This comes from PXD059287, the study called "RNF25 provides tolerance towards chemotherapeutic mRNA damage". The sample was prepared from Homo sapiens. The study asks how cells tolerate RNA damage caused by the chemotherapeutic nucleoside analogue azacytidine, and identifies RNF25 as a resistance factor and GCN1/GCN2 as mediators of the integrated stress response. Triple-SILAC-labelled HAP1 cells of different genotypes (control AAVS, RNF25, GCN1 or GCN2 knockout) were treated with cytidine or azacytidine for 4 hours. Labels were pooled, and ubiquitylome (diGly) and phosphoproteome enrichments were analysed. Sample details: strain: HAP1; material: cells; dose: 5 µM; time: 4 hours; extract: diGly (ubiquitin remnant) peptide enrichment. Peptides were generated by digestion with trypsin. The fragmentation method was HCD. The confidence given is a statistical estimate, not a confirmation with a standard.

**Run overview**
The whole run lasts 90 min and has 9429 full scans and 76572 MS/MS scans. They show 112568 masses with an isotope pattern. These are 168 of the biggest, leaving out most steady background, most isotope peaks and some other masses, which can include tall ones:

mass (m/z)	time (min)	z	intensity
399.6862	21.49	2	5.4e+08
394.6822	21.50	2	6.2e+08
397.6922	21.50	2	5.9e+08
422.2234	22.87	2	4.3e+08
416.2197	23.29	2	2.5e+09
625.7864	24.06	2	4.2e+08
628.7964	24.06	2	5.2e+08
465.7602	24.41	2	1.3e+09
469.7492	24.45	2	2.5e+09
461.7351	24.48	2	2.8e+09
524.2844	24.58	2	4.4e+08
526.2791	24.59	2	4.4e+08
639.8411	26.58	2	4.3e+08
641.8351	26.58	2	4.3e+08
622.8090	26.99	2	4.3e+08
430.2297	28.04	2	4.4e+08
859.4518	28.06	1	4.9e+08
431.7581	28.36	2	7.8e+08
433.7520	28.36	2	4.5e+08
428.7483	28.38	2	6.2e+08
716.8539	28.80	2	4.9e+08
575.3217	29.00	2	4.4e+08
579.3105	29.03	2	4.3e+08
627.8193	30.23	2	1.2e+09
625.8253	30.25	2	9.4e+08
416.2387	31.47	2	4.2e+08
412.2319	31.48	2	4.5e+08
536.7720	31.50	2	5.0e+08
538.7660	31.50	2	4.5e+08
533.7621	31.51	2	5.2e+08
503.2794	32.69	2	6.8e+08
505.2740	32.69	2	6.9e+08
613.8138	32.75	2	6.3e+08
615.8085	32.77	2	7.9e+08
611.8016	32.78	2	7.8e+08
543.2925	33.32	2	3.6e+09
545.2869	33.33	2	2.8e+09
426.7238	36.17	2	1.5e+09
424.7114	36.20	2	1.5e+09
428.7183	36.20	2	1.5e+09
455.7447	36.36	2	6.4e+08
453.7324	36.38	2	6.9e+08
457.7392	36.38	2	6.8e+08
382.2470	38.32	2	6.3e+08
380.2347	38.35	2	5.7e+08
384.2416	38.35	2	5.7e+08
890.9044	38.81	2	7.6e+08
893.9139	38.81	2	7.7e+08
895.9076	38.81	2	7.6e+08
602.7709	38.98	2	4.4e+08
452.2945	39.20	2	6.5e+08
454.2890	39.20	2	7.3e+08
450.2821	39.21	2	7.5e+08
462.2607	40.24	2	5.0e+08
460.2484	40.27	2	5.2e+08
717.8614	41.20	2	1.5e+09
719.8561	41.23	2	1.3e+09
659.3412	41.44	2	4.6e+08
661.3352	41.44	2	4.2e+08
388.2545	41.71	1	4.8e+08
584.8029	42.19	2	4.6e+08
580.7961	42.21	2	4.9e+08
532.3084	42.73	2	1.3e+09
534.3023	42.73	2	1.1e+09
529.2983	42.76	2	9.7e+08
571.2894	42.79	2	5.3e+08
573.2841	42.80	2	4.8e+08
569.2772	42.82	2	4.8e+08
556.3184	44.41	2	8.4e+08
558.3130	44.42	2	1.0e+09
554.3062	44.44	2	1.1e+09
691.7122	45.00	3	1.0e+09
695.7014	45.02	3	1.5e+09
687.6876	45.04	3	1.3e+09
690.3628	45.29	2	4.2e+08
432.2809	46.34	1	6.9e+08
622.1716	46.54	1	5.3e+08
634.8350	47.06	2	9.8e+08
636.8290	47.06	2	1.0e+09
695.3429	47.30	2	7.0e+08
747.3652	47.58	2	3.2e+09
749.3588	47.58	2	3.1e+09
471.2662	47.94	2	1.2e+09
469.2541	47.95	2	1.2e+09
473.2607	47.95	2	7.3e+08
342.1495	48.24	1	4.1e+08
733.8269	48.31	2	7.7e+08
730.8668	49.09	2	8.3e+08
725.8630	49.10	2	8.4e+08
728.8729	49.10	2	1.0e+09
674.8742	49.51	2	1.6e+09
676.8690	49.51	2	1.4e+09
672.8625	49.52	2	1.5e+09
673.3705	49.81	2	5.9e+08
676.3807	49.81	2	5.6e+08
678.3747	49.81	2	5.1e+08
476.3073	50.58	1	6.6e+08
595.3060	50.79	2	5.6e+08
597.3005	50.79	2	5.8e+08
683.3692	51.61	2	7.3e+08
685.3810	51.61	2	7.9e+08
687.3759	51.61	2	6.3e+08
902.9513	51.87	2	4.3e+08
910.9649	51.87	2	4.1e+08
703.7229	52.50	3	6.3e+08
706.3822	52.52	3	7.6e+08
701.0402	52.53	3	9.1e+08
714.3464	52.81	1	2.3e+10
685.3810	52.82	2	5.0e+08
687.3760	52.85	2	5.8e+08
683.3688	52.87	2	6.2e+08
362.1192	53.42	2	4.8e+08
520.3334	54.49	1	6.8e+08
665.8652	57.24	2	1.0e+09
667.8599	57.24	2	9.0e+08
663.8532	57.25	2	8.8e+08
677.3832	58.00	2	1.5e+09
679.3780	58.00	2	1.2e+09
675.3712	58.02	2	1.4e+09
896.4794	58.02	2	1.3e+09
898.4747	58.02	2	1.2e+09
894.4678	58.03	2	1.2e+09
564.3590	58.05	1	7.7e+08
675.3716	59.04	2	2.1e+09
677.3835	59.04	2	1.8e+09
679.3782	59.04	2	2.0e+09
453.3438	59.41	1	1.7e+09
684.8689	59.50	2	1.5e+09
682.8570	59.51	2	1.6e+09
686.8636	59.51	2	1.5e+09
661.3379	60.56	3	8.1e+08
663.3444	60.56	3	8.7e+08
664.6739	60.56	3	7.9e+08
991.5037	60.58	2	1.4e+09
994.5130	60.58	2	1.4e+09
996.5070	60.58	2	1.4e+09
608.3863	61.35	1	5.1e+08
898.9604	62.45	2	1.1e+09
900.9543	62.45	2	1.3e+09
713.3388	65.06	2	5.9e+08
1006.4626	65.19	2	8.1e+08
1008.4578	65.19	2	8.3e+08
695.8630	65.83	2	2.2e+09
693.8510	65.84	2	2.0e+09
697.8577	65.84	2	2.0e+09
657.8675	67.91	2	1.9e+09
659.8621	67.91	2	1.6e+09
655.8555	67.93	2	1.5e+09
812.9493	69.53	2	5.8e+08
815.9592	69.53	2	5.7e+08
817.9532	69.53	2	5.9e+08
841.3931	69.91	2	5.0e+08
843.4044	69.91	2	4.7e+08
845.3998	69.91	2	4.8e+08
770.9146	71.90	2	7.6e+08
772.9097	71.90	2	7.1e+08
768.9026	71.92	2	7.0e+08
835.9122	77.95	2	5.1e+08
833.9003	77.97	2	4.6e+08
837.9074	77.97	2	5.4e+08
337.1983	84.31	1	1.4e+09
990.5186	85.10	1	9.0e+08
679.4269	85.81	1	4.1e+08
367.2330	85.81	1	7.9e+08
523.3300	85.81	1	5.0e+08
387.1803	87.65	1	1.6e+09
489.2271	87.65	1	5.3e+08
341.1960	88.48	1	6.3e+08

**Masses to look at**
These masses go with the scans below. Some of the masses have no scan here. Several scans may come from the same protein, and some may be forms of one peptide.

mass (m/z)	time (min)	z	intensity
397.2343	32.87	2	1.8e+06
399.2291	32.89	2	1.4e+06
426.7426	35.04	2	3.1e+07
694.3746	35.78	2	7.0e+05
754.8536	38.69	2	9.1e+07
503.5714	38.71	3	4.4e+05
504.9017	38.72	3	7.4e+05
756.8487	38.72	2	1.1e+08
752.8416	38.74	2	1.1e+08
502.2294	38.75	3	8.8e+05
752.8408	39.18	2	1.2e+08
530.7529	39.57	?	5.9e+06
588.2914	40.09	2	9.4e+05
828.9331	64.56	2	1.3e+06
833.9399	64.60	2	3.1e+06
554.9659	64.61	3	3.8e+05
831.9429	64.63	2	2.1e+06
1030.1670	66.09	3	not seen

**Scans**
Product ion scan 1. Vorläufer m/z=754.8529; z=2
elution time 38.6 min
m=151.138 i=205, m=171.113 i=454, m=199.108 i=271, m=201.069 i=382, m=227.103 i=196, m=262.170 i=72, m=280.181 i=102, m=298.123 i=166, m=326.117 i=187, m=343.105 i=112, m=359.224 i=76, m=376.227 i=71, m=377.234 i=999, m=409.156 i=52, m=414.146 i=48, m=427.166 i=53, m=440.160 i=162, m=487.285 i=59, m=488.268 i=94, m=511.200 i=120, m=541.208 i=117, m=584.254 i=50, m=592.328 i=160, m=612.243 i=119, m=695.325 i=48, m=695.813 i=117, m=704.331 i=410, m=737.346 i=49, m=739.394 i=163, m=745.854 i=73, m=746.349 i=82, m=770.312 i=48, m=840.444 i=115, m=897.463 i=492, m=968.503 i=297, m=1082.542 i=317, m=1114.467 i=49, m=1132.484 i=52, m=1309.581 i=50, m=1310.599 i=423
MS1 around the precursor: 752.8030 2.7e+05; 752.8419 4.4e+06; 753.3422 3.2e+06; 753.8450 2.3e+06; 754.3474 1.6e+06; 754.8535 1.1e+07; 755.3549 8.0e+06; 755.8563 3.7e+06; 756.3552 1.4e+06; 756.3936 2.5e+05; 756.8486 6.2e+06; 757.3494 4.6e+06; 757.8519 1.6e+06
Candidate: TPC[+125.0477]NAGTFSQPEK[+4.0251]
Estimated confidence: highly likely, 90%
Not ruled out: nothing close
Matched peaks: 151.14 = y1, 280.18 = y2, 377.23 = y3, 592.33 = y5, 739.39 = y6, 840.44 = y7, 897.46 = y8, 968.50 = y9, 1082.54 = y10, 1310.60 = y11, 704.33 = y12^2+, 199.11 = b2, 427.17 = b3, 541.21 = b4, 612.24 = b5, 770.31 = b7, 1132.48 = b10, 262.17 = y2-H2O, 359.22 = y3-H2O, 487.29 = y4-H2O, 488.27 = y4-NH3, 695.33 = y12-H2O^2+, 695.81 = y12-NH3^2+, 409.16 = b3-H2O, 1114.47 = b10-H2O, 171.11 = a2, 584.25 = a5, 745.85 = precursor-H2O^2+, 227.10 = int PE, 298.12 = int PC[+125.0477]-CO, 326.12 = int PC[+125.0477], 343.11 = int C[+125.0477]N, 414.15 = int C[+125.0477]NA, 440.16 = int PC[+125.0477]N, 511.20 = int PC[+125.0477]NA

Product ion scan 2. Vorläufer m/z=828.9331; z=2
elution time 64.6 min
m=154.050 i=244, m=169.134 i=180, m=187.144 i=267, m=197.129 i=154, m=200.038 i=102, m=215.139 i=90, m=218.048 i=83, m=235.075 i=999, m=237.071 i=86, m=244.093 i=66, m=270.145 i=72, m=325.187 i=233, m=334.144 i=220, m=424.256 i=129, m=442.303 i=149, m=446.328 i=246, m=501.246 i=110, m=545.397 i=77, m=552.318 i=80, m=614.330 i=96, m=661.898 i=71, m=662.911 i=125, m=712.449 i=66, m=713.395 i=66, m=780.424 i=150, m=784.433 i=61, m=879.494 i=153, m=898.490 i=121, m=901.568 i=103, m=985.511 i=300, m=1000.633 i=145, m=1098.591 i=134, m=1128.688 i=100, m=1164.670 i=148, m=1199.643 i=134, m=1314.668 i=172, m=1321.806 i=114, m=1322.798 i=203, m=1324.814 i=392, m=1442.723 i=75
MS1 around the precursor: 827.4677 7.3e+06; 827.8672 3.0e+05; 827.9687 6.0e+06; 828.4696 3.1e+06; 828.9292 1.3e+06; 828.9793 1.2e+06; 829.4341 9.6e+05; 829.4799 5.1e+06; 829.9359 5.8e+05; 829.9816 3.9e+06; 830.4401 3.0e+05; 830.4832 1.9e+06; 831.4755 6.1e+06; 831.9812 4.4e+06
Candidate: TLQDTLSNAVIYYR
Estimated confidence: almost certain, 99%
Not ruled out: nothing close
Matched peaks: 501.25 = y3, 614.33 = y4, 713.40 = y5, 784.43 = y6, 985.51 = y8, 1098.59 = y9, 1199.64 = y10, 1314.67 = y11, 1442.72 = y12, 215.14 = b2, 197.13 = b2-H2O, 325.19 = b3-H2O, 187.14 = a2

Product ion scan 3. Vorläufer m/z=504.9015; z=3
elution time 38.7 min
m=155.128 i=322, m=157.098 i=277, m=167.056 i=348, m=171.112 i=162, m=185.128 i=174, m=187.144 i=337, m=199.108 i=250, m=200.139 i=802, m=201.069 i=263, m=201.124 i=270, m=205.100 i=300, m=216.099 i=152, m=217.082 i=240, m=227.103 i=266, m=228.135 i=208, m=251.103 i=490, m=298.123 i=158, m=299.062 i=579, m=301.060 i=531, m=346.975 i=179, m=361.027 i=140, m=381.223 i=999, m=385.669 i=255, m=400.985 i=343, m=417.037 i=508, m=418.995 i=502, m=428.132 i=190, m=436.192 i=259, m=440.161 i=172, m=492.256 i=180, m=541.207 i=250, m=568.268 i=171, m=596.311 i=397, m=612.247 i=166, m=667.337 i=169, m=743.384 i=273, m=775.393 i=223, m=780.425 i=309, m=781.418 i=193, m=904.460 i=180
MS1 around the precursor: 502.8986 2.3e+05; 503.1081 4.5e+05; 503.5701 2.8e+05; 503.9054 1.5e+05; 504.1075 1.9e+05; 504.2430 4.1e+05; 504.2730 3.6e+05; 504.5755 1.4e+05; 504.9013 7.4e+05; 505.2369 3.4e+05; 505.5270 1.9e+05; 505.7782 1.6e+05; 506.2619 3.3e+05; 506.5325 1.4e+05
Against scan 1, this peptide measures about 3.99 Da heavier. Shared peaks include scan 1's b2, b4 and b5. Moved by the same mass: that scan's y1 to 155.13, y3 to 381.22, y5 to 596.31, y6 to 743.38.
Candidate: TPC[+125.0477]NAGTFSQPEK[+8.0142]
Estimated confidence: highly likely, 90%
Not ruled out: nothing close
Matched peaks: 155.13 = y1, 381.22 = y3, 596.31 = y5, 743.38 = y6, 199.11 = b2, 541.21 = b4, 612.25 = b5, 492.26 = y4-NH3, 171.11 = a2, 440.16 = int PC[+125.0477]N

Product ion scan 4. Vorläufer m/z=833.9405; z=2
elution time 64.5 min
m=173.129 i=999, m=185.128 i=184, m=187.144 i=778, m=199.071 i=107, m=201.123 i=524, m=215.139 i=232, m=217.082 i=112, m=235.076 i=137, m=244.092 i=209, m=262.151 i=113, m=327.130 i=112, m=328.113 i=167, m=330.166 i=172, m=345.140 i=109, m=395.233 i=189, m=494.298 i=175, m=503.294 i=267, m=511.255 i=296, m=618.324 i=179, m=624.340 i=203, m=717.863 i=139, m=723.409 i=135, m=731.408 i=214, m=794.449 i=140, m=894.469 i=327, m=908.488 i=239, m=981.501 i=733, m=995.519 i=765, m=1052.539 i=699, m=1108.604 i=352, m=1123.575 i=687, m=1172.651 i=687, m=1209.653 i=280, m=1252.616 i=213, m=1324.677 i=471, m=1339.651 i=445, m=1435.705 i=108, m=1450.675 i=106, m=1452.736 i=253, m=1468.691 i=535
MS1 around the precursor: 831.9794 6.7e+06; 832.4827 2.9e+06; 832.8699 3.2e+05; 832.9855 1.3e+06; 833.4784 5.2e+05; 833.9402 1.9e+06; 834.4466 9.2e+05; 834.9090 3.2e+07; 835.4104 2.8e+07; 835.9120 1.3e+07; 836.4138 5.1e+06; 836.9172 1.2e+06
Relative to scan 2, this peptide measures about 10.01 Da heavier. Recurring here: scan 2's b2. Moved by the same mass: scan 2's y3 to 511.26, y4 to 624.34, y5 to 723.41, y6 to 794.45, y8 to 995.52.
Candidate: TLQDTLSNAVIYYR[+10.0083]
Estimated confidence: almost certain, 99%
Not ruled out: nothing close
Matched peaks: 185.13 = y1, 511.26 = y3, 624.34 = y4, 723.41 = y5, 794.45 = y6, 908.49 = y7, 995.52 = y8, 1108.60 = y9, 1209.65 = y10, 1324.68 = y11, 1452.74 = y12, 215.14 = b2, 1435.71 = y12-NH3, 717.86 = y12-H2O^2+, 187.14 = a2, 327.13 = int QDT-H2O, 330.17 = int DTL, 345.14 = int QDT

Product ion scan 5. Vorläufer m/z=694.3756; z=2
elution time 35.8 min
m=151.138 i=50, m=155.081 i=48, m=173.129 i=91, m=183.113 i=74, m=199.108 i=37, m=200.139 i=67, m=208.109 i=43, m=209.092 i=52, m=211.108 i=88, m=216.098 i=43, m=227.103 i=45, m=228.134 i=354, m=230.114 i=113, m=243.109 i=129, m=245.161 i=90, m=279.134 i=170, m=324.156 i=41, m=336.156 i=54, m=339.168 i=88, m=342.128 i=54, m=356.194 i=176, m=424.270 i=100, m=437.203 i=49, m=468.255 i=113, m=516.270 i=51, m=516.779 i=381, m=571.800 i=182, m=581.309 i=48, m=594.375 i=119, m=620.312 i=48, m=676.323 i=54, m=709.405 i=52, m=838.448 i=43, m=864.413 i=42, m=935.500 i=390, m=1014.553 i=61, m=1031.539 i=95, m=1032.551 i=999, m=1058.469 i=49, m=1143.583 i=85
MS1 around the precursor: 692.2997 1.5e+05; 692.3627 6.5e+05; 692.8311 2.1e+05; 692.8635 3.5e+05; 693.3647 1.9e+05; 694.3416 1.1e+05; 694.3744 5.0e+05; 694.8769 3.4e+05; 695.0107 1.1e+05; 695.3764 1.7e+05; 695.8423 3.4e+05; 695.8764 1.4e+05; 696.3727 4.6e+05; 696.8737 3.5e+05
Candidate: LNQPPEDGISSVK[+4.0251]
Estimated confidence: almost certain, 99%
Not ruled out: nothing close
Matched peaks: 151.14 = y1, 424.27 = y4, 594.38 = y6, 709.41 = y7, 838.45 = y8, 935.50 = y9, 468.26 = y9^2+, 1032.55 = y10, 516.78 = y10^2+, 228.13 = b2, 356.19 = b3, 1143.58 = y11-NH3, 571.80 = y11-H2O^2+, 211.11 = b2-NH3, 339.17 = b3-NH3, 200.14 = a2, 199.11 = int PE-CO, 209.09 = int PE-H2O, 227.10 = int PE, 243.11 = int NQ, 324.16 = int PPE, 342.13 = int PED

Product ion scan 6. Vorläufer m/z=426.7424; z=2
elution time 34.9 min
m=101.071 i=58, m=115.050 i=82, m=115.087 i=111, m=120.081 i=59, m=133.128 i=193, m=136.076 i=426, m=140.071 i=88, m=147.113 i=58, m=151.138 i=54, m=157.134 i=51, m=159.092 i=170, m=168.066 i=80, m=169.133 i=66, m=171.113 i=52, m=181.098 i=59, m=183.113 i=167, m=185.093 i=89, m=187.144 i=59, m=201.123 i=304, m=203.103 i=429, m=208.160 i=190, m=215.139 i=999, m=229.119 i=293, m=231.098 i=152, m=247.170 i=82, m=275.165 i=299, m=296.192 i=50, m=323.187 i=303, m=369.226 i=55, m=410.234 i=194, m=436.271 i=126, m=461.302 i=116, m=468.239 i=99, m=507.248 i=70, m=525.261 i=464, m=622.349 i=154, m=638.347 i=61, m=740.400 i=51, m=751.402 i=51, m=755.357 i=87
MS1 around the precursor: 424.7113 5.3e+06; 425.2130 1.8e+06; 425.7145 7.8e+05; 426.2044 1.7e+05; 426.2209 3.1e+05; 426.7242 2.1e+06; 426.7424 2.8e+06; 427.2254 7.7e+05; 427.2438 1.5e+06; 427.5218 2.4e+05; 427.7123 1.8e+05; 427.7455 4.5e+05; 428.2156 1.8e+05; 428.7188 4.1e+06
Candidate: no confident match

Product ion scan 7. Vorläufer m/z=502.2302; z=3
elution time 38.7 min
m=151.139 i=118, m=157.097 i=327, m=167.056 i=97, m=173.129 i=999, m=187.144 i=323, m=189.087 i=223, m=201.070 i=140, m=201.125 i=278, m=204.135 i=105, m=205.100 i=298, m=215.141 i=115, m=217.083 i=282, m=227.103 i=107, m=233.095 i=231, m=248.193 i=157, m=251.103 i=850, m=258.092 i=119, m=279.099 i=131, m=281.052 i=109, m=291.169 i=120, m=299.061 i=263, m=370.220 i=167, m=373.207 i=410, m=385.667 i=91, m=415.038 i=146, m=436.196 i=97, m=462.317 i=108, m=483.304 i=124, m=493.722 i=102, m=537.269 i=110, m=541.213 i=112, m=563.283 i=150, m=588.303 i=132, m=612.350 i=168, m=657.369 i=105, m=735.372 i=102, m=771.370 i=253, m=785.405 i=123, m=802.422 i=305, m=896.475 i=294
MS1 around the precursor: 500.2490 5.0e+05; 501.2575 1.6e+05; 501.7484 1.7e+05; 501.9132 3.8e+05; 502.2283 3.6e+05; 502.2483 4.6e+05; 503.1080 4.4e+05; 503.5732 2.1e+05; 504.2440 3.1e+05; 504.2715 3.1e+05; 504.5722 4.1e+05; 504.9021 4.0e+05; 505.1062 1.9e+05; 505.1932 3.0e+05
Against scan 1, this peptide measures about 4.02 Da lighter. Shared peaks include that scan's b4. Moved by the same mass: that scan's y3 to 373.21, y5 to 588.30, y6 to 735.37.
Candidate: TPC[+125.0477]NAGTFSQPEK
Estimated confidence: highly likely, 90%
Not ruled out: nothing close
Matched peaks: 373.21 = y3, 588.30 = y5, 735.37 = y6, 436.20 = y11^3+, 541.21 = b4

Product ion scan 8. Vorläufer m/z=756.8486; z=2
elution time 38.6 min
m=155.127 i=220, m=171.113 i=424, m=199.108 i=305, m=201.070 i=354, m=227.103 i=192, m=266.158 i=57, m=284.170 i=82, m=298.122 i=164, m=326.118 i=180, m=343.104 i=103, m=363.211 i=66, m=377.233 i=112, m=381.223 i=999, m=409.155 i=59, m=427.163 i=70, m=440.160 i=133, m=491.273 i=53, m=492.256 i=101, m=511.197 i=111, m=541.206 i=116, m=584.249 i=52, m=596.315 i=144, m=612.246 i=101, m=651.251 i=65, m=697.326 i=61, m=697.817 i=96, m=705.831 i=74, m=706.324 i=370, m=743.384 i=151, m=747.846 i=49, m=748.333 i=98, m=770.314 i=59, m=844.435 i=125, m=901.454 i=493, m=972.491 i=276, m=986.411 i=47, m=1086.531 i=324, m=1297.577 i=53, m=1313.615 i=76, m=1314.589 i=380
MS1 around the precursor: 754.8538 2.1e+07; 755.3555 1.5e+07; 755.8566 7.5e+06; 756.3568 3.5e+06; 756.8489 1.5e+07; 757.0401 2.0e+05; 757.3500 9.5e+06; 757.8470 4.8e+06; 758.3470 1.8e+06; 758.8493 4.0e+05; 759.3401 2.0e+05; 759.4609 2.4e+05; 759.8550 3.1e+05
Same neutral mass as scan 3, in a different charge state and at about the same time. Shared peaks include scan 3's b2, b4, b5, y1, y3, y5 and y6.
Candidate: TPC[+125.0477]NAGTFSQPEK[+8.0142]
Estimated confidence: highly likely, 90%
Not ruled out: nothing close
Matched peaks: 155.13 = y1, 284.17 = y2, 381.22 = y3, 596.32 = y5, 743.38 = y6, 844.44 = y7, 901.45 = y8, 972.49 = y9, 1086.53 = y10, 1314.59 = y11, 706.32 = y12^2+, 199.11 = b2, 427.16 = b3, 541.21 = b4, 612.25 = b5, 770.31 = b7, 266.16 = y2-H2O, 363.21 = y3-H2O, 491.27 = y4-H2O, 492.26 = y4-NH3, 697.33 = y12-H2O^2+, 697.82 = y12-NH3^2+, 409.16 = b3-H2O, 651.25 = b6-H2O, 986.41 = b9-H2O, 171.11 = a2, 584.25 = a5, 747.85 = precursor-H2O^2+, 748.33 = precursor-NH3^2+, 227.10 = int PE, 298.12 = int PC[+125.0477]-CO, 326.12 = int PC[+125.0477], 440.16 = int PC[+125.0477]N, 511.20 = int PC[+125.0477]NA

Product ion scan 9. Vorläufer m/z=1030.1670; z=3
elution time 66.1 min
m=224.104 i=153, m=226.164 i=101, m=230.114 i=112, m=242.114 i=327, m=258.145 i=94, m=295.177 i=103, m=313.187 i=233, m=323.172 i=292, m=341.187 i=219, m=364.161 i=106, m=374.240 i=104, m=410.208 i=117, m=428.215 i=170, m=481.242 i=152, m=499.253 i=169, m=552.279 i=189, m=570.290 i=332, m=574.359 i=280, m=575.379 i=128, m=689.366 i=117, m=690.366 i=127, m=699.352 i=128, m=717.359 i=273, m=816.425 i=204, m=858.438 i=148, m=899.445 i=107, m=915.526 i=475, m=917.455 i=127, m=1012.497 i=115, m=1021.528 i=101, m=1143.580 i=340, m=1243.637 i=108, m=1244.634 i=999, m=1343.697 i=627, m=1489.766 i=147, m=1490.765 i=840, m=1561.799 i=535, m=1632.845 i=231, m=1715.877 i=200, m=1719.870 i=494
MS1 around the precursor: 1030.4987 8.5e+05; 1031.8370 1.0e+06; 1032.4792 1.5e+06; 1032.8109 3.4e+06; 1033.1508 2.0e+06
Candidate: TQEDTSSPLSAAGQPENMDSQQLVSLVQK
Estimated confidence: about even, 60%
Not ruled out: nothing close
Matched peaks: 374.24 = y3, 574.36 = y5, 1489.77 = y13, 1715.88 = y15, 858.44 = y15^2+, 230.11 = b2, 258.15 = y2-NH3

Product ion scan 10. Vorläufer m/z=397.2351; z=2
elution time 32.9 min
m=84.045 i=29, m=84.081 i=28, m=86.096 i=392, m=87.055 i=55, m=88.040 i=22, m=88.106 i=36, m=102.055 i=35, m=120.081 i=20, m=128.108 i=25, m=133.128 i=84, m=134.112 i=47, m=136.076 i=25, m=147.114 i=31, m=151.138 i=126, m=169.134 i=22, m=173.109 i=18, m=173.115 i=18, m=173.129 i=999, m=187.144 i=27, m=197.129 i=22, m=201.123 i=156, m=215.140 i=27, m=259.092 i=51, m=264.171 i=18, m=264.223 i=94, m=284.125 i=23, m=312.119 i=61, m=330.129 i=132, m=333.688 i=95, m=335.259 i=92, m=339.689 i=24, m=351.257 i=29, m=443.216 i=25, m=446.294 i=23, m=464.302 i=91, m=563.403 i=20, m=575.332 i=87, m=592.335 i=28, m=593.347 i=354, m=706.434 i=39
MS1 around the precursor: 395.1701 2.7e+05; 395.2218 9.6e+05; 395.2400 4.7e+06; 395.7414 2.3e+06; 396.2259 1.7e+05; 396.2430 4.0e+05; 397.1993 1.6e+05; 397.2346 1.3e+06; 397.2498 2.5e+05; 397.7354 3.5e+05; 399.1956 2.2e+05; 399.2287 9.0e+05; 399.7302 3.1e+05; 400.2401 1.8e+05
Candidate: SLEEALK[+4.0251]
Estimated confidence: almost certain, 99%
Not ruled out: nothing close
Matched peaks: 151.14 = y1, 264.22 = y2, 335.26 = y3, 464.30 = y4, 593.35 = y5, 706.43 = y6, 201.12 = b2, 133.13 = y1-H2O, 134.11 = y1-NH3, 446.29 = y4-H2O, 575.33 = y5-H2O, 173.13 = a2, 259.09 = int EE, 312.12 = int EEA-H2O, 330.13 = int EEA, 443.22 = int LEEA, 84.05 = imm(E-H2O), 86.10 = imm(L/I), 102.06 = imm(E)

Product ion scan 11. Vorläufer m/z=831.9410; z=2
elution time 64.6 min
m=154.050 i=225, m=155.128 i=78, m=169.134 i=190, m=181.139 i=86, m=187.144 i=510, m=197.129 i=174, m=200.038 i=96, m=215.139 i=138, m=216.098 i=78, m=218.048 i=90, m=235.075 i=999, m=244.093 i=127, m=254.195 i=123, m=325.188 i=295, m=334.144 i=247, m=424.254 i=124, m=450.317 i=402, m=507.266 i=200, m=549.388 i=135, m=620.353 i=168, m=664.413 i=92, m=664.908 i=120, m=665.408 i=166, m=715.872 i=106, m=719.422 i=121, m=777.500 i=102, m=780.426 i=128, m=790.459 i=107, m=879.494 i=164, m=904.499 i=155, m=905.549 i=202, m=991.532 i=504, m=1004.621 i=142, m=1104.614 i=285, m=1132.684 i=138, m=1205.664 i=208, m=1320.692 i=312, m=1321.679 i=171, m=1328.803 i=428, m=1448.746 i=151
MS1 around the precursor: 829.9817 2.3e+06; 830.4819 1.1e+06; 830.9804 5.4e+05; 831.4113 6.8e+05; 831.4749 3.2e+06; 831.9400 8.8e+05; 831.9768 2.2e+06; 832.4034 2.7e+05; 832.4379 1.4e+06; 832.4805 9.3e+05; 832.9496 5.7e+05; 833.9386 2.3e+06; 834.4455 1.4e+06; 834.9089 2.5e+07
Relative to scan 2, the neutral mass is about 6.02 Da heavier. Recurring here: that scan's b2. Shifted by that mass: scan 2's y3 to 507.27, y4 to 620.35, y5 to 719.42, y6 to 790.46, y8 to 991.53.
Candidate: TLQDTLSNAVIYYR[+6.0201]
Estimated confidence: almost certain, 99%
Not ruled out: nothing close
Matched peaks: 181.14 = y1, 507.27 = y3, 620.35 = y4, 719.42 = y5, 790.46 = y6, 904.50 = y7, 991.53 = y8, 1104.61 = y9, 1205.66 = y10, 1320.69 = y11, 1448.75 = y12, 215.14 = b2, 715.87 = y12-H2O^2+, 197.13 = b2-H2O, 325.19 = b3-H2O, 187.14 = a2, 216.10 = int QD-CO, 244.09 = int QD

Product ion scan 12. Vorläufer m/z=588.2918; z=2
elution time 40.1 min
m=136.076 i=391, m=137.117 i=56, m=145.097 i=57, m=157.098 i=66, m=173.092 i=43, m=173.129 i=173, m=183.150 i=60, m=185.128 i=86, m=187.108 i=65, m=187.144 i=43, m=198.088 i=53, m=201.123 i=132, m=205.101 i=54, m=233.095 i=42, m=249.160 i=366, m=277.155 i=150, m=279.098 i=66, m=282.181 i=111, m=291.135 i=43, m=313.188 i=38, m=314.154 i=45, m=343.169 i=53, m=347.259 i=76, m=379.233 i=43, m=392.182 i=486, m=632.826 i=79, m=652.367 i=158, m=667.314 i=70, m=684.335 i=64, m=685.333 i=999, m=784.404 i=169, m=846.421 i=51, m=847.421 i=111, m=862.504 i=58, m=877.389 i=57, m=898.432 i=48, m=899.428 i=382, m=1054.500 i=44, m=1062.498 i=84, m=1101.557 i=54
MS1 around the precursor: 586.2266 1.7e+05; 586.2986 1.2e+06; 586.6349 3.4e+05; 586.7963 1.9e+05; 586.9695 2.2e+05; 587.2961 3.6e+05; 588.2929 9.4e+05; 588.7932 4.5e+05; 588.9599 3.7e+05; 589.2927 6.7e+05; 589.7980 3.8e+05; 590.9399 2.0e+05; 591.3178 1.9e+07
Candidate: LYDVPANSMR[+10.0083]
Estimated confidence: almost certain, 99%
Not ruled out: nothing close
Matched peaks: 185.13 = y1, 685.33 = y6, 343.17 = y6^2+, 784.40 = y7, 899.43 = y8, 1062.50 = y9, 277.16 = b2, 392.18 = b3, 249.16 = a2, 279.10 = int YD, 136.08 = imm(Y)

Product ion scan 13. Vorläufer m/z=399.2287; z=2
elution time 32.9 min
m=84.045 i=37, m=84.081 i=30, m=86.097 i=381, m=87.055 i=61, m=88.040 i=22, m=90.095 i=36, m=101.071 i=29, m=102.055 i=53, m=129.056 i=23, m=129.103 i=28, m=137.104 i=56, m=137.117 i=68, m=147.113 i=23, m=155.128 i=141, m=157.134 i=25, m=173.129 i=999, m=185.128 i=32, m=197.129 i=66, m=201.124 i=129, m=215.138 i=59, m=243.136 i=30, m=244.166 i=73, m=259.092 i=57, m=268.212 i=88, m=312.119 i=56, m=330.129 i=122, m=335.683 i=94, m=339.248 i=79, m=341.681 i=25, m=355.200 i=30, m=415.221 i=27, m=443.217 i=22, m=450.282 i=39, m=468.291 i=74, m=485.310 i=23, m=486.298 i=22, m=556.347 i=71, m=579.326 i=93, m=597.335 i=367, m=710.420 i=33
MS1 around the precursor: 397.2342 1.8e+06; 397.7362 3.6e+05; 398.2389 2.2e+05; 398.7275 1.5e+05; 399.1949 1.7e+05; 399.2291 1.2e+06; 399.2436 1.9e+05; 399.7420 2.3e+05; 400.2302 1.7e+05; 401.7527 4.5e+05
Compared with scan 10, the neutral mass is about 3.99 Da heavier. The peaks in common include that scan's b2. Shifted by that mass: scan 10's y1 to 155.13, y2 to 268.21, y3 to 339.25, y4 to 468.29, y5 to 597.34.
Candidate: SLEEALK[+8.0142]
Estimated confidence: almost certain, 99%
Not ruled out: nothing close
Matched peaks: 155.13 = y1, 268.21 = y2, 339.25 = y3, 468.29 = y4, 597.34 = y5, 710.42 = y6, 201.12 = b2, 137.12 = y1-H2O, 450.28 = y4-H2O, 579.33 = y5-H2O, 173.13 = a2, 157.13 = int AL-CO, 185.13 = int AL, 215.14 = int LE-CO, 243.14 = int LE, 259.09 = int EE, 312.12 = int EEA-H2O, 330.13 = int EEA, 443.22 = int LEEA, 84.05 = imm(E-H2O), 86.10 = imm(L/I), 102.06 = imm(E)

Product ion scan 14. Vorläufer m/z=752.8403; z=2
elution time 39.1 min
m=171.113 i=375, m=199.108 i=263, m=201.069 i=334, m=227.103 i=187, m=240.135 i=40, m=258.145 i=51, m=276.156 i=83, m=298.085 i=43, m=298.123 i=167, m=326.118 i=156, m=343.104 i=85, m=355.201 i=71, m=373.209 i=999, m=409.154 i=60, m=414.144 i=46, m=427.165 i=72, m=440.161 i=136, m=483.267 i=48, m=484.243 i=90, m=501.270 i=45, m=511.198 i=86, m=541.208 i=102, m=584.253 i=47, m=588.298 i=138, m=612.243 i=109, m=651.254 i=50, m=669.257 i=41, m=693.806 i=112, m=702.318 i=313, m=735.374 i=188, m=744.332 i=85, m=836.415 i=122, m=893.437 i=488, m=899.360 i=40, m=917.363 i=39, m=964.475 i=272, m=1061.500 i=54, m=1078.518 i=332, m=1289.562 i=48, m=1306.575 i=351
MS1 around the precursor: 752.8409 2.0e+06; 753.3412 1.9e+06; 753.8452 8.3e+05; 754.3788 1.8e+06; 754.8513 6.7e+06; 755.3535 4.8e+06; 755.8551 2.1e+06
Same neutral mass as scan 7, in a different charge state and at about the same time. The peaks in common include that scan's b4, y3, y5 and y6.
Candidate: TPC[+125.0477]NAGTFSQPEK
Estimated confidence: highly likely, 90%
Not ruled out: nothing close
Matched peaks: 276.16 = y2, 373.21 = y3, 501.27 = y4, 588.30 = y5, 735.37 = y6, 836.42 = y7, 893.44 = y8, 964.48 = y9, 1078.52 = y10, 1306.58 = y11, 702.32 = y12^2+, 199.11 = b2, 427.17 = b3, 541.21 = b4, 612.24 = b5, 258.15 = y2-H2O, 355.20 = y3-H2O, 484.24 = y4-NH3, 1061.50 = y10-NH3, 693.81 = y12-NH3^2+, 409.15 = b3-H2O, 651.25 = b6-H2O, 171.11 = a2, 584.25 = a5, 744.33 = precursor-NH3^2+, 227.10 = int PE, 298.12 = int PC[+125.0477]-CO, 326.12 = int PC[+125.0477], 414.14 = int C[+125.0477]NA, 440.16 = int PC[+125.0477]N, 511.20 = int PC[+125.0477]NA

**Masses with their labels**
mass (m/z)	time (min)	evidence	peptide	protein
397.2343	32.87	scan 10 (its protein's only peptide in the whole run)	SLEEALK[+4.0251]	TMEM214 (rests on one peptide)
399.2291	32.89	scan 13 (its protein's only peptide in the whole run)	SLEEALK[+8.0142]	TMEM214 (rests on one peptide)
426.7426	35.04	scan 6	unassigned	-
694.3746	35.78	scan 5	LNQPPEDGISSVK[+4.0251]	BUB3
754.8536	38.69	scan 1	TPC[+125.0477]NAGTFSQPEK[+4.0251]	BUB3
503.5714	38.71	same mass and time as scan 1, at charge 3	TPC[+125.0477]NAGTFSQPEK[+4.0251]	BUB3
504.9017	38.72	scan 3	TPC[+125.0477]NAGTFSQPEK[+8.0142]	BUB3
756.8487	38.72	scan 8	TPC[+125.0477]NAGTFSQPEK[+8.0142]	BUB3
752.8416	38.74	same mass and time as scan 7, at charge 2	TPC[+125.0477]NAGTFSQPEK	BUB3
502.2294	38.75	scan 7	TPC[+125.0477]NAGTFSQPEK	BUB3
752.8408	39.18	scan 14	TPC[+125.0477]NAGTFSQPEK	BUB3
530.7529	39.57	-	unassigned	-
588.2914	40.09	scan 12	LYDVPANSMR[+10.0083]	BUB3
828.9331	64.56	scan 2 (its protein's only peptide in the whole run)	TLQDTLSNAVIYYR	KBTBD4 (rests on one peptide)
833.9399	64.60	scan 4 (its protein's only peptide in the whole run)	TLQDTLSNAVIYYR[+10.0083]	KBTBD4 (rests on one peptide)
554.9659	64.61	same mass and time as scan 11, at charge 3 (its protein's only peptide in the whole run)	TLQDTLSNAVIYYR[+6.0201]	KBTBD4 (rests on one peptide)
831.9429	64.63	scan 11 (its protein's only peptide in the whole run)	TLQDTLSNAVIYYR[+6.0201]	KBTBD4 (rests on one peptide)
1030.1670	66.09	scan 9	TQEDTSSPLSAAGQPENMDSQQLVSLVQK (uncertain)	TRRAP, if the peptide is right

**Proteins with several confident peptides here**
- Scans 1, 3, 5, 7, 8, 12 and 14: 3 peptides of Mitotic checkpoint protein BUB3 (BUB3, O43684). These scans cover residues 9-21, 41-50 and 127-139 of its 328 residues.